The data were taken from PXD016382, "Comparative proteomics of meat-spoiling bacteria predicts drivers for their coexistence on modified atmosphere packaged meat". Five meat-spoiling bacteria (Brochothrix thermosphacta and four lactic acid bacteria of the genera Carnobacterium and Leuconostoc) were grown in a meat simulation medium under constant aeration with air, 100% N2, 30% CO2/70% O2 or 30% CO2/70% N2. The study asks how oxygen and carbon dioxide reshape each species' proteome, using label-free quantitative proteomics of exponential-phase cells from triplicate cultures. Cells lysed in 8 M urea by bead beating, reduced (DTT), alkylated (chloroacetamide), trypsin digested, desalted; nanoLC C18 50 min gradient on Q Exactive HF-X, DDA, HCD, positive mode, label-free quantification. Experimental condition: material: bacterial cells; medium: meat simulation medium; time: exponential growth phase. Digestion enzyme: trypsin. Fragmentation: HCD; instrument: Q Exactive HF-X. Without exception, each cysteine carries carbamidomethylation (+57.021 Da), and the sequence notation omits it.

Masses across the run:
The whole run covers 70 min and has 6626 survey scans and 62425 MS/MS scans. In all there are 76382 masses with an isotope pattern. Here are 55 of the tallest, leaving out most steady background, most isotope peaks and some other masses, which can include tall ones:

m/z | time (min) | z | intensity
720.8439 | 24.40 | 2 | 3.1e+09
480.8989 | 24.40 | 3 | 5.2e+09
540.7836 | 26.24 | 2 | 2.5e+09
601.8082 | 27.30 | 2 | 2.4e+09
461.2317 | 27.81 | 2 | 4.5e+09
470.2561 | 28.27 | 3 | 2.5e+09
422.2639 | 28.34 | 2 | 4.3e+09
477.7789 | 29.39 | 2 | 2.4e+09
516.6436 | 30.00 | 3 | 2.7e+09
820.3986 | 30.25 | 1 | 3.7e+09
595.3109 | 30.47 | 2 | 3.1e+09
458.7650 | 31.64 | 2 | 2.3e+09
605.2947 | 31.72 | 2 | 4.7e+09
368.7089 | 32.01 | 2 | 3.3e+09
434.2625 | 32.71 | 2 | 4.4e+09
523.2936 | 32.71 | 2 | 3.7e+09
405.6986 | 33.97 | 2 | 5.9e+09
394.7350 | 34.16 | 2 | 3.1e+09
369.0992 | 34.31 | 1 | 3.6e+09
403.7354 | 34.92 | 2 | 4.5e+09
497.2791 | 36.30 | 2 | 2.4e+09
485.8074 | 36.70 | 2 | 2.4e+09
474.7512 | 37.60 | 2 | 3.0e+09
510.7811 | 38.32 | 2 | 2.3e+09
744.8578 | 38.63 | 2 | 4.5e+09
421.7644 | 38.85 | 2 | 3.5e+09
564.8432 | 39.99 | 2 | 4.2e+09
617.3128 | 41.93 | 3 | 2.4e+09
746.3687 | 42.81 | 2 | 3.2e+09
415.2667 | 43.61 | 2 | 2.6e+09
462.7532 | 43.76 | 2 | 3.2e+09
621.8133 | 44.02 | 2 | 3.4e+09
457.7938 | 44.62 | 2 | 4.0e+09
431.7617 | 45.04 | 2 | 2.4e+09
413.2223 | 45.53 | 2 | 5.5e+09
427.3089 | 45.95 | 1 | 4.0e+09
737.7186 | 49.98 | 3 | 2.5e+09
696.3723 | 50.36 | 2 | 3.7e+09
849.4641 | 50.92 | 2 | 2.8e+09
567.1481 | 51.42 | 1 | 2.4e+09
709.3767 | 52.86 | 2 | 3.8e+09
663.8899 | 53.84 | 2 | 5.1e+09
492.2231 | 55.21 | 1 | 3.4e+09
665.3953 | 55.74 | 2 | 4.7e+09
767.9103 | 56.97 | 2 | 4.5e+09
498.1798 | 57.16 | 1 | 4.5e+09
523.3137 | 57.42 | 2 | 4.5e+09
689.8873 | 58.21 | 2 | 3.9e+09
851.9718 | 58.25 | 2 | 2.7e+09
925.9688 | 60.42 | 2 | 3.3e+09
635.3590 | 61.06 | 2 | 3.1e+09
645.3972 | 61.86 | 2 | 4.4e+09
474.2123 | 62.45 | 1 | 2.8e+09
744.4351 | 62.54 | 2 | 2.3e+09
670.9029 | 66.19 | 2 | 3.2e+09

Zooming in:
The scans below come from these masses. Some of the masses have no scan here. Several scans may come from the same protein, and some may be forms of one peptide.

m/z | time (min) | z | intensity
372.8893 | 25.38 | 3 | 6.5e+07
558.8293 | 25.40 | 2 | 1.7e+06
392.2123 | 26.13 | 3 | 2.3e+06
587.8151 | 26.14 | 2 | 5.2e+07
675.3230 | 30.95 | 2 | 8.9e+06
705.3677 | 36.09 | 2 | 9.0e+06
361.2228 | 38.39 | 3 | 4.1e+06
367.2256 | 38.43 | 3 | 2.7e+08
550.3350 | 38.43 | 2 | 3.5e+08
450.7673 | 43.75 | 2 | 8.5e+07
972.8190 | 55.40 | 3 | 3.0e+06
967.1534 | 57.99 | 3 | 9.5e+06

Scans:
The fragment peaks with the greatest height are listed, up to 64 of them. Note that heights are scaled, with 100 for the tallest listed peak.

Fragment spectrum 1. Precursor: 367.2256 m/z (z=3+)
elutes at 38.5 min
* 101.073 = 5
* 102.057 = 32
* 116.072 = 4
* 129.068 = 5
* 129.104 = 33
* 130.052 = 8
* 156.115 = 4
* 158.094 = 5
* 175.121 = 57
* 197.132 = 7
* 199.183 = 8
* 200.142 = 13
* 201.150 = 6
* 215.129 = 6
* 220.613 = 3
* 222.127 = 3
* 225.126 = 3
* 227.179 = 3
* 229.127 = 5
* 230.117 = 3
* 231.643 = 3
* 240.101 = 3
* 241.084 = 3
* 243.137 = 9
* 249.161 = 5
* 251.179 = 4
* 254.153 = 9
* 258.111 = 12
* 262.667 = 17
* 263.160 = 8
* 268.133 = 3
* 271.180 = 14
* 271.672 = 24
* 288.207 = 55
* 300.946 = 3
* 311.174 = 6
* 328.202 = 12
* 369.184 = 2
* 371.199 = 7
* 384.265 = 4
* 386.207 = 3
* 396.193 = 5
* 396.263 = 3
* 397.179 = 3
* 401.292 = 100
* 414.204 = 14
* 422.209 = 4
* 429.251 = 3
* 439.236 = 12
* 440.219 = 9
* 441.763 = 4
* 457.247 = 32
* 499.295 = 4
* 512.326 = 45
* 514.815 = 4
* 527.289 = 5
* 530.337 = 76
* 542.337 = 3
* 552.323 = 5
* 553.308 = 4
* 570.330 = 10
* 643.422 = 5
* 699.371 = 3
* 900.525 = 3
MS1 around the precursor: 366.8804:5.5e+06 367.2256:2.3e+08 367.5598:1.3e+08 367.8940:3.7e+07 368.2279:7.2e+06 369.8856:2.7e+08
Best hit: AKQELELIR (99%)
Protein: Phosphoenolpyruvate-protein phosphotransferase (ptsP, A0AAW9K5H8)
Matched peaks: 175.121 = y1; 288.207 = y2; 401.292 = y3; 201.150 = y3^2; 530.337 = y4; 643.422 = y5; 900.525 = y7; 514.815 = y8^2; 200.142 = b2; 328.202 = b3; 457.247 = b4; 229.127 = b4^2; 570.330 = b5; 699.371 = b6; 158.094 = y1-17; 271.180 = y2-17; 384.265 = y3-17; 512.326 = y4-18; 441.763 = y7-18^2; 311.174 = b3-17; 439.236 = b4-18; 440.219 = b4-17; 220.613 = b4-17^2; 552.323 = b5-18; 553.308 = b5-17; 429.251 = a4; 542.337 = a5; 199.183 = internal LI-28; 225.126 = internal EL-18; 227.179 = internal LI; 230.117 = internal QE-28; 240.101 = internal QE-18; 243.137 = internal EL; 258.111 = internal QE; 371.199 = internal QEL; 386.207 = internal KQE; 499.295 = internal KQEL; 101.073 = immonium Q; 102.057 = immonium E

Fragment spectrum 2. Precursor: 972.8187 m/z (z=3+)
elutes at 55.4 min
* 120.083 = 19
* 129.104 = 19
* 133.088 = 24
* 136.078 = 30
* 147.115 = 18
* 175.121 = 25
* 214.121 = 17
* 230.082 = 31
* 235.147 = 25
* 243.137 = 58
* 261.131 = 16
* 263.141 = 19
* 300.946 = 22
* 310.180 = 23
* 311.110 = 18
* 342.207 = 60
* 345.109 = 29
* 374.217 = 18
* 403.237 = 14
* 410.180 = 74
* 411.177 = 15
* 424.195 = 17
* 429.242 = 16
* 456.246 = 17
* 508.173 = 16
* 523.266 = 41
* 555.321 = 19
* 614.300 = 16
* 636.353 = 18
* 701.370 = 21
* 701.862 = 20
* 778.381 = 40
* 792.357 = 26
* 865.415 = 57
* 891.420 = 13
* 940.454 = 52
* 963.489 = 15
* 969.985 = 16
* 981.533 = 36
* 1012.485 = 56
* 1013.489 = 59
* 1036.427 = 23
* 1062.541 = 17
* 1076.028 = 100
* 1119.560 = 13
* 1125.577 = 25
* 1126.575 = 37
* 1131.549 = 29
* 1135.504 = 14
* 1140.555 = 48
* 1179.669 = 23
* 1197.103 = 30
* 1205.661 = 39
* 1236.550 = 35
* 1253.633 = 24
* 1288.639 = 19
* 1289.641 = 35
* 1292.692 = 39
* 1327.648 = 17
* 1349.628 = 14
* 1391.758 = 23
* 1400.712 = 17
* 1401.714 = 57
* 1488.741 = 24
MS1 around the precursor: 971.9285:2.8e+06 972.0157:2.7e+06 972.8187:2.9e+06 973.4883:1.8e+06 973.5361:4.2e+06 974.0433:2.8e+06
Best hit: VYM(ox)LIEPDLSFNKITVEDSASENER as its M+1 isotope (99%)
Protein: Phosphoenolpyruvate-protein phosphotransferase (ptsP, A0AAW9K5H8)
Matched peaks: 175.121 = y1; 792.357 = y7; 1036.427 = y9; 1135.504 = y10; 1236.550 = y11; 1349.628 = y12; 969.985 = y17^2; 1076.028 = y19^2; 1140.555 = y20^2; 1197.103 = y21^2; 1253.633 = y22^2; 263.141 = b2; 410.180 = b3; 523.266 = b4; 636.353 = b5; 1062.541 = b18^2; 1131.549 = y20-18^2; 235.147 = a2; 374.217 = internal M(ox)LI; 424.195 = internal YM(ox)L; 120.083 = immonium F; 136.078 = immonium Y

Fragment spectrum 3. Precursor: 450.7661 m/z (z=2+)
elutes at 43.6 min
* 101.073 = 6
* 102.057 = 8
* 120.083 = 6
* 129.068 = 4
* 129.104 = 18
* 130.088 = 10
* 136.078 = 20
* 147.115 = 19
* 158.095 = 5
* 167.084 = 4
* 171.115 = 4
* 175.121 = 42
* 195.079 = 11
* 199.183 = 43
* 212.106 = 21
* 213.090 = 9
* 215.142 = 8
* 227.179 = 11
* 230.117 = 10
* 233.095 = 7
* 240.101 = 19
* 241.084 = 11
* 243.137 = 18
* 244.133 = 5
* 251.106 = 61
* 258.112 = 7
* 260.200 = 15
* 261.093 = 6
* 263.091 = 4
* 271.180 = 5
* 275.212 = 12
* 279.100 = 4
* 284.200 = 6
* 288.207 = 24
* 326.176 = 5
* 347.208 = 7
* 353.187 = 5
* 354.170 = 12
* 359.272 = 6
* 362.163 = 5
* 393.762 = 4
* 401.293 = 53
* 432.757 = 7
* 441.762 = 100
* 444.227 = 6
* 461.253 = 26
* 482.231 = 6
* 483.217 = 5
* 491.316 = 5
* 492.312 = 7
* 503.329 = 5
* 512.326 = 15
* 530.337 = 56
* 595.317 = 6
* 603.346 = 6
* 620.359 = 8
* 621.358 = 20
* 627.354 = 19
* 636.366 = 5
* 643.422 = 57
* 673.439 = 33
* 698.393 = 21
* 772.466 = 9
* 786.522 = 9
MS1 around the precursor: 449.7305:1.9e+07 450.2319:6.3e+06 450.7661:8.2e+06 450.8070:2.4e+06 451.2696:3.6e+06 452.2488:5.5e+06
Against scan 1, the neutral mass is about 199.14 Da lighter. The peaks in common include that scan's y1, y2, y3, y4 and y5. Shifted by that mass: that scan's b4 to 258.112 (b2 here).
Best hit: QELELIR (99%)
Protein: Phosphoenolpyruvate-protein phosphotransferase (ptsP, A0AAW9K5H8)
Matched peaks: 175.121 = y1; 288.207 = y2; 401.293 = y3; 530.337 = y4; 643.422 = y5; 772.466 = y6; 258.112 = b2; 158.095 = y1-17; 271.180 = y2-17; 512.326 = y4-18; 240.101 = b2-18; 241.084 = b2-17; 353.187 = b3-18; 354.170 = b3-17; 482.231 = b4-18; 483.217 = b4-17; 595.317 = b5-18; 101.073 = a1; 230.117 = a2; 441.762 = precursor-18^2; 199.183 = internal LI-28; 215.142 = internal EL-28; 227.179 = internal LI; 243.137 = internal EL; 102.057 = immonium E

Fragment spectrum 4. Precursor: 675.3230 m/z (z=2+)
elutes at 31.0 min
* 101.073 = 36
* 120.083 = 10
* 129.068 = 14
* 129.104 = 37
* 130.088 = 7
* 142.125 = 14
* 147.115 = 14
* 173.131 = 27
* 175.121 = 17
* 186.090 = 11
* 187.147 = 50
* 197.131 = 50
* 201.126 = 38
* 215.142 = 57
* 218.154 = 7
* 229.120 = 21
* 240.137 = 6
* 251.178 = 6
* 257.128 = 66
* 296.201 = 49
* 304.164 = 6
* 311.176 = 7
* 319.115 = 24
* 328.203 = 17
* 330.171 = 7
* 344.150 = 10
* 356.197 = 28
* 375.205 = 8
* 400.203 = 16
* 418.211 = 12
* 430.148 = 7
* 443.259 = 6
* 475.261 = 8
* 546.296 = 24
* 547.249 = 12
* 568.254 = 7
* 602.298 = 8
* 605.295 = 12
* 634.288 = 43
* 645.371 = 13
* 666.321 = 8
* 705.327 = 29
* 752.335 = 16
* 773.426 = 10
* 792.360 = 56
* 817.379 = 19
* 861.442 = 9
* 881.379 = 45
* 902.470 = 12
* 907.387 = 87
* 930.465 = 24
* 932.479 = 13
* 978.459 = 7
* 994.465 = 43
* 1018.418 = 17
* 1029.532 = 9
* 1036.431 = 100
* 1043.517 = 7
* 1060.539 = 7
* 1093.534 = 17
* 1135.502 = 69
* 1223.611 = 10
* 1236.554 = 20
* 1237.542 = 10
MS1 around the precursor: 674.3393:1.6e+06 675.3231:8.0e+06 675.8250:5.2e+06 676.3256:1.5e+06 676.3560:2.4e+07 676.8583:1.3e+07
Best hit: ITVEDSASENER (99%)
Protein: Phosphoenolpyruvate-protein phosphotransferase (ptsP, A0AAW9K5H8)
Matched peaks: 175.121 = y1; 304.164 = y2; 418.211 = y3; 547.249 = y4; 634.288 = y5; 705.327 = y6; 792.360 = y7; 907.387 = y8; 1036.431 = y9; 1135.502 = y10; 568.254 = y10^2; 1236.554 = y11; 215.142 = b2; 443.259 = b4; 400.203 = y3-18; 1018.418 = y9-18; 197.131 = b2-18; 296.201 = b3-18; 187.147 = a2; 666.321 = precursor-18^2; 173.131 = internal TV-28; 201.126 = internal TV; 229.120 = internal VE; 330.171 = internal TVE; 344.150 = internal VED

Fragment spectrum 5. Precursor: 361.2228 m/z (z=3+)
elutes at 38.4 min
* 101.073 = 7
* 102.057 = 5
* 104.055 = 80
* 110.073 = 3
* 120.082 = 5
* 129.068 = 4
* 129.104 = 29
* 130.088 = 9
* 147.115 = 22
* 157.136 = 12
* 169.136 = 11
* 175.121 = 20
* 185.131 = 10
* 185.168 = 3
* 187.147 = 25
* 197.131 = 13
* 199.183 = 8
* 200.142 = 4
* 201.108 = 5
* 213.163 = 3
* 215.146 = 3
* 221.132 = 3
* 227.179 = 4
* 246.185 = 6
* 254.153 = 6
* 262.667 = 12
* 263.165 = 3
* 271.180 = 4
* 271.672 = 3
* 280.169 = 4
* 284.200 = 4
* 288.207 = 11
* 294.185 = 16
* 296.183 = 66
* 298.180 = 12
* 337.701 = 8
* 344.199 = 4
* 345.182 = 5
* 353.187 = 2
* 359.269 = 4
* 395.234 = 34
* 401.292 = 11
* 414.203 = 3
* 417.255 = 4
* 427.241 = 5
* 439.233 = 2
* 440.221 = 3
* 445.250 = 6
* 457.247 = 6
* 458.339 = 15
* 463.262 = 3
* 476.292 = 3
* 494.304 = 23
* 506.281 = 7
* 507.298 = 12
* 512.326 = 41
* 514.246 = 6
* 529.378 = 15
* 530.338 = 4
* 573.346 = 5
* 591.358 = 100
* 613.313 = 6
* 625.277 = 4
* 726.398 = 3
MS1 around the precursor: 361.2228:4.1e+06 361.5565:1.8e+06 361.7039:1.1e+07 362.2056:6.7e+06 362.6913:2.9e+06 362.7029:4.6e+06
Relative to scan 1, this peptide measures about 18.01 Da lighter. Shared peaks include scan 1's b2, b4, y1, y2 and y3. Shifted by that mass: scan 1's y4 to 512.326.
Best hit: AKQELE(-h2o)LIR (85%)
Protein: Phosphoenolpyruvate-protein phosphotransferase (ptsP, A0AAW9K5H8)
Matched peaks: 175.121 = y1; 288.207 = y2; 401.292 = y3; 512.326 = y4; 200.142 = b2; 457.247 = b4; 271.180 = y2-17; 439.233 = b4-18; 440.221 = b4-17; 101.073 = immonium Q; 102.057 = immonium E

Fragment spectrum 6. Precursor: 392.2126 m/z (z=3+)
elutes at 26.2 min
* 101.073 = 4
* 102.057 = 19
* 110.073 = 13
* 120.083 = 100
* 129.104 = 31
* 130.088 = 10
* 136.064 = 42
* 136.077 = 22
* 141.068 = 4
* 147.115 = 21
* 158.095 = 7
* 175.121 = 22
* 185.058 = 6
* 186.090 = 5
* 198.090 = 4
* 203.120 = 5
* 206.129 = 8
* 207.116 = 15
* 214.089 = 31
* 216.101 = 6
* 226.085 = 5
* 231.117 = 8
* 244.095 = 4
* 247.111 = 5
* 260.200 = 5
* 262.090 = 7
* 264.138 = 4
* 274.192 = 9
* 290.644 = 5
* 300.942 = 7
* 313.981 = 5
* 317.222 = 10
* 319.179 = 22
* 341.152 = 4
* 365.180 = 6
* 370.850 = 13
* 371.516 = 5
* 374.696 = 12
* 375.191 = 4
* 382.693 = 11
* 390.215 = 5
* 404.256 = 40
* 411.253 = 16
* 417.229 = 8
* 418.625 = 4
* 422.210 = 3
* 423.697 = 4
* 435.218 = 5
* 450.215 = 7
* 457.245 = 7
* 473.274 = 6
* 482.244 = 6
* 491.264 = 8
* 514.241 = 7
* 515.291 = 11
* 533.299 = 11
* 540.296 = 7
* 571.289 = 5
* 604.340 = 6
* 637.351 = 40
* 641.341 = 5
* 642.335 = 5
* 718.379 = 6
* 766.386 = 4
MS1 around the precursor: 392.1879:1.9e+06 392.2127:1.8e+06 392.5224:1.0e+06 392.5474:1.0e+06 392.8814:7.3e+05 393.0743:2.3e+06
Best hit: DNKVNAESGLK (99%)
Protein: Phosphoenolpyruvate-protein phosphotransferase (ptsP, A0AAW9K5H8)
Matched peaks: 147.115 = y1; 260.200 = y2; 317.222 = y3; 404.256 = y4; 533.299 = y5; 604.340 = y6; 718.379 = y7; 473.274 = y9^2; 457.245 = b4; 571.289 = b5; 642.335 = b6; 129.104 = y1-18; 130.088 = y1-17; 515.291 = y5-18; 341.152 = b3-17; 102.057 = immonium E

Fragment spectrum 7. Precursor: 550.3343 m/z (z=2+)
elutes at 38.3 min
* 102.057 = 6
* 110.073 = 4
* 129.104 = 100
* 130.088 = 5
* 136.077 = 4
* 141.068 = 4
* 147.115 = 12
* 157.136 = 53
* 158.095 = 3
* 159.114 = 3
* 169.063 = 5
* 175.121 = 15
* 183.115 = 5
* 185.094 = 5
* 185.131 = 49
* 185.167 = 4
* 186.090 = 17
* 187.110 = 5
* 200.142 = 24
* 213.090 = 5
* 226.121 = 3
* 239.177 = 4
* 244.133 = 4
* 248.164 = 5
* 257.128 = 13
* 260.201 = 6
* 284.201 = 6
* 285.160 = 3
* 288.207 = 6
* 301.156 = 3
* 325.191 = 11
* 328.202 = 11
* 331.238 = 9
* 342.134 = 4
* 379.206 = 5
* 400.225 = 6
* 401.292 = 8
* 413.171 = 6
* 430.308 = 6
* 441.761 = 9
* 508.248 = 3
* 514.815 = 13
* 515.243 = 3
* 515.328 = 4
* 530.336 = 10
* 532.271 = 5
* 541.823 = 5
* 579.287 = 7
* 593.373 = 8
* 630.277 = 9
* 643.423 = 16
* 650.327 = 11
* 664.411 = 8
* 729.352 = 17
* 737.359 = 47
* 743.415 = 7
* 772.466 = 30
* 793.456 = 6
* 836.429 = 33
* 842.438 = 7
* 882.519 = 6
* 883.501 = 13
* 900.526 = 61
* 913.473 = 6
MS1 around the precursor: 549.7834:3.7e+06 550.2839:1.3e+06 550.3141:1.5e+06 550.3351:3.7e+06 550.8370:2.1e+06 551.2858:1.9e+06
Same neutral mass as scan 1, in a different charge state and at about the same time. The peaks in common include scan 1's b3, y1, y2, y3, y4, y5, y7 and y8^2.
Best hit: AKQELELIR (99%)
Protein: Phosphoenolpyruvate-protein phosphotransferase (ptsP, A0AAW9K5H8)
Matched peaks: 175.121 = y1; 288.207 = y2; 401.292 = y3; 530.336 = y4; 643.423 = y5; 772.466 = y6; 900.526 = y7; 514.815 = y8^2; 200.142 = b2; 328.202 = b3; 158.095 = y1-17; 882.519 = y7-18; 883.501 = y7-17; 441.761 = y7-18^2; 183.115 = b2-17; 541.823 = precursor-17^2; 102.057 = immonium E

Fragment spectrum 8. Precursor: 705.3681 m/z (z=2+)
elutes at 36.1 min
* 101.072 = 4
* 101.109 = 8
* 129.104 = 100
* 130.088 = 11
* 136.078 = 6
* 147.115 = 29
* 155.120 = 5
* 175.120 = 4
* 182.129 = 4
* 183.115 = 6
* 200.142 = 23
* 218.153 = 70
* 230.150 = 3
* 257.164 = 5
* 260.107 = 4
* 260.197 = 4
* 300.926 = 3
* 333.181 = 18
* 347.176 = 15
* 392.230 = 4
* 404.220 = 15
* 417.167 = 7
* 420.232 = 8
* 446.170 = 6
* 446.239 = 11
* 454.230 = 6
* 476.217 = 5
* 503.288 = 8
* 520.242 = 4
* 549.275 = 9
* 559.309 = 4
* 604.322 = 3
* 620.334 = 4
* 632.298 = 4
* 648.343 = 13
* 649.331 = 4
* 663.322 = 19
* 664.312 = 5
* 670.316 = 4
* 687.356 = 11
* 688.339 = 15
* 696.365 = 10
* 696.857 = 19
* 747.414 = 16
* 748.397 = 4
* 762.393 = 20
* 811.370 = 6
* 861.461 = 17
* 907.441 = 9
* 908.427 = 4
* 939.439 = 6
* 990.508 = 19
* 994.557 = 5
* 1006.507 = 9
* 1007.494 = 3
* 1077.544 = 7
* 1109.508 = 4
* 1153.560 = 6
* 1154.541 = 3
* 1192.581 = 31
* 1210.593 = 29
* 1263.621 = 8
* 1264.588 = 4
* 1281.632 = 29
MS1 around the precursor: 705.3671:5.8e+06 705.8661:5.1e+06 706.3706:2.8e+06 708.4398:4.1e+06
Best hit: MKSEKGESWSLK (30%)
Matched peaks: 147.115 = y1; 260.197 = y2; 620.334 = y5; 347.176 = b3; 476.217 = b4; 604.322 = b5; 1263.621 = b11; 632.298 = b11^2; 129.104 = y1-18; 130.088 = y1-17; 696.365 = precursor-18^2; 696.857 = precursor-17^2; 101.109 = immonium K

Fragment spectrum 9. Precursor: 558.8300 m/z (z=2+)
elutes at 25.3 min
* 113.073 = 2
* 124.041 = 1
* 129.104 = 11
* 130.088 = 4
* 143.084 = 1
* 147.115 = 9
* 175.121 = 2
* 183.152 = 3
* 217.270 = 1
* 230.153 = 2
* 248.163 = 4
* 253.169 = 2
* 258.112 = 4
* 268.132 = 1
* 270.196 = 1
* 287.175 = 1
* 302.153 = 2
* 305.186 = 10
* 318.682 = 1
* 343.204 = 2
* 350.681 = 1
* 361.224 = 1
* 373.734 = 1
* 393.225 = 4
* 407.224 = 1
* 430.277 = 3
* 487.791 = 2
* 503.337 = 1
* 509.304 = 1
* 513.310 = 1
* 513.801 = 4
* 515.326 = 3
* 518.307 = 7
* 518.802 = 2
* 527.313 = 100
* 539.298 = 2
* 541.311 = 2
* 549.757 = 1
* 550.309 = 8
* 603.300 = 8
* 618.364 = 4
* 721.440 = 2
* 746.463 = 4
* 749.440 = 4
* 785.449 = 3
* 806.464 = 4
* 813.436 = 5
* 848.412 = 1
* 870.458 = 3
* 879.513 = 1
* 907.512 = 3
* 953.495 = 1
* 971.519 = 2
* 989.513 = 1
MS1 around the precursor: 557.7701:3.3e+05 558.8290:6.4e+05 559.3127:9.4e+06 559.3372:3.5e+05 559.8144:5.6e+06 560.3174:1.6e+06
Best hit: AADIKDVTKR (90%)
Protein: Phosphoenolpyruvate-protein phosphotransferase (ptsP, A0AAW9K5H8)
Matched peaks: 175.121 = y1; 503.337 = y4; 618.364 = y5; 746.463 = y6; 373.734 = y6^2; 430.277 = y7^2; 487.791 = y8^2; 143.084 = b2; 258.112 = b3

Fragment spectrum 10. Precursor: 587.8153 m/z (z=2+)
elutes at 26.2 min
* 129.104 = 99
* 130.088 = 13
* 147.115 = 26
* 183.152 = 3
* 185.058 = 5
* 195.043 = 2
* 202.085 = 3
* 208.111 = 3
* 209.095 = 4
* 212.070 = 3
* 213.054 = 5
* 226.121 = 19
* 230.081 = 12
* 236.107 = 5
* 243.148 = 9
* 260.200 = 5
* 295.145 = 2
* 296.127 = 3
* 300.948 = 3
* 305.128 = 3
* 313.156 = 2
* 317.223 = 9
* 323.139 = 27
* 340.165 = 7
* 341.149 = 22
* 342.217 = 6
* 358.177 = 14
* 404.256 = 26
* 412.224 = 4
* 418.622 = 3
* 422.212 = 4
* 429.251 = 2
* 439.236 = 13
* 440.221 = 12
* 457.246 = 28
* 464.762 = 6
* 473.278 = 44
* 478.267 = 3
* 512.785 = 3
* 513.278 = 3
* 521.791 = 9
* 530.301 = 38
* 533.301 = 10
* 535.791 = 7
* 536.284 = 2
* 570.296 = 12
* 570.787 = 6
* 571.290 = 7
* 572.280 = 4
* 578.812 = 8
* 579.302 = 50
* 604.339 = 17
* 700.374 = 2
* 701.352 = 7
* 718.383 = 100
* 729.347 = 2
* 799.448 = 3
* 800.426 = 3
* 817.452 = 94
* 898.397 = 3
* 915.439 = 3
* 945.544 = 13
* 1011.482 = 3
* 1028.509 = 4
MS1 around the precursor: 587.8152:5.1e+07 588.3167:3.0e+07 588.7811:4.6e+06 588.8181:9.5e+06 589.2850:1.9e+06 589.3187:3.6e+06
Same neutral mass as scan 6, at another charge and at about the same time. Recurring here: that scan's y1, y2, y3, y4, y5, y6, y7 and y9^2.
Best hit: DNKVNAESGLK (99%)
Protein: Phosphoenolpyruvate-protein phosphotransferase (ptsP, A0AAW9K5H8)
Matched peaks: 147.115 = y1; 260.200 = y2; 317.223 = y3; 404.256 = y4; 533.301 = y5; 604.339 = y6; 718.383 = y7; 817.452 = y8; 945.544 = y9; 473.278 = y9^2; 530.301 = y10^2; 230.081 = b2; 358.177 = b3; 457.246 = b4; 571.290 = b5; 1028.509 = b10; 129.104 = y1-18; 130.088 = y1-17; 700.374 = y7-18; 701.352 = y7-17; 799.448 = y8-18; 800.426 = y8-17; 464.762 = y9-17^2; 521.791 = y10-17^2; 212.070 = b2-18; 213.054 = b2-17; 340.165 = b3-18; 341.149 = b3-17; 439.236 = b4-18; 440.221 = b4-17; 313.156 = b6-17^2; 898.397 = b9-17; 1011.482 = b10-17; 202.085 = a2; 429.251 = a4; 578.812 = precursor-18^2; 579.302 = precursor-17^2; 243.148 = internal NK; 342.217 = internal NKV

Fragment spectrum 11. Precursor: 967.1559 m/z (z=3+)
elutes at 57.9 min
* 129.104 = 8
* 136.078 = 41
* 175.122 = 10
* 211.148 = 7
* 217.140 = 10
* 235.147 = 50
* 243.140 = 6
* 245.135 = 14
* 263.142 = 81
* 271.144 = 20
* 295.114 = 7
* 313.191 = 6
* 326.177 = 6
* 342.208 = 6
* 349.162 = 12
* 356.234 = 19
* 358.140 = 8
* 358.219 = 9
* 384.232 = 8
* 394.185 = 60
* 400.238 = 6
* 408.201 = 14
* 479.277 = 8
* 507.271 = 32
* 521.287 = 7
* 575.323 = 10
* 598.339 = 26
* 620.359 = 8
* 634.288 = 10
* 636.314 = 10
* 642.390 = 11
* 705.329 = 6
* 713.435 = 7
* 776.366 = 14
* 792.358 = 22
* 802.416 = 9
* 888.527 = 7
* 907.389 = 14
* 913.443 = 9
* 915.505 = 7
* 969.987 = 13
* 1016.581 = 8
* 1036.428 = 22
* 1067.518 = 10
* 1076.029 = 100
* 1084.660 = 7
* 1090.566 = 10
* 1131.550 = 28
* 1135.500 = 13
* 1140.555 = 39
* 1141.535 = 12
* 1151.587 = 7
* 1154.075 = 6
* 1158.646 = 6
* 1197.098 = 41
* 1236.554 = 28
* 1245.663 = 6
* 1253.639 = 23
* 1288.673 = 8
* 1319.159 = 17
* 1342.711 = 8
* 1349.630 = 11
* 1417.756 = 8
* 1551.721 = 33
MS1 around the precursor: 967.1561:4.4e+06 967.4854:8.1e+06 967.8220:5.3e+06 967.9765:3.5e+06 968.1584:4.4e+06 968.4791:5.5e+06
Against scan 4, the neutral mass is about 1549.81 Da heavier. Recurring here: scan 4's y1, y5, y6, y7, y8, y9, y10 and y11.
Best hit: VYMLIEPDLSFNKITVEDSASENER (99%)
Protein: Phosphoenolpyruvate-protein phosphotransferase (ptsP, A0AAW9K5H8)
Matched peaks: 175.122 = y1; 634.288 = y5; 705.329 = y6; 792.358 = y7; 907.389 = y8; 1036.428 = y9; 1135.500 = y10; 1236.554 = y11; 1349.630 = y12; 913.443 = y16^2; 969.987 = y17^2; 1076.029 = y19^2; 1140.555 = y20^2; 1197.098 = y21^2; 1253.639 = y22^2; 1319.159 = y23^2; 263.142 = b2; 394.185 = b3; 507.271 = b4; 620.359 = b5; 1067.518 = y19-17^2; 1131.550 = y20-18^2; 245.135 = b2-18; 235.147 = a2; 479.277 = a4; 295.114 = internal YM; 326.177 = internal PDL; 356.234 = internal NKI; 358.219 = internal MLI; 408.201 = internal YML; 521.287 = internal YMLI; 136.078 = immonium Y

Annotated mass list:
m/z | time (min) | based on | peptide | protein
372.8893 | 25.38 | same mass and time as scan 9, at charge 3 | AADIKDVTKR | ptsP
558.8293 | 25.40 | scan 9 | AADIKDVTKR | ptsP
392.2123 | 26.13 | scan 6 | DNKVNAESGLK | ptsP
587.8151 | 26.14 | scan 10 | DNKVNAESGLK | ptsP
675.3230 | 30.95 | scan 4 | ITVEDSASENER | ptsP
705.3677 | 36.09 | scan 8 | MKSEKGESWSLK (only a guess) | -
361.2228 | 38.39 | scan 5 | AKQELE(-h2o)LIR | ptsP
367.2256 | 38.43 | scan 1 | AKQELELIR | ptsP
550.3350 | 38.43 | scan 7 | AKQELELIR | ptsP
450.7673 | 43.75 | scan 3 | QELELIR | ptsP
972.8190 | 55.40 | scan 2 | VYM(ox)LIEPDLSFNKITVEDSASENER as its M+1 isotope | ptsP
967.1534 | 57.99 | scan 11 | VYMLIEPDLSFNKITVEDSASENER | ptsP

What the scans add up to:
- Scans 1, 2, 3, 4, 5, 6, 7, 9, 10 and 11: 6 peptides of Phosphoenolpyruvate-protein phosphotransferase (ptsP, A0AAW9K5H8). These scans cover residues 19-43, 51-59, 96-106 and 129-138 of its 573 residues.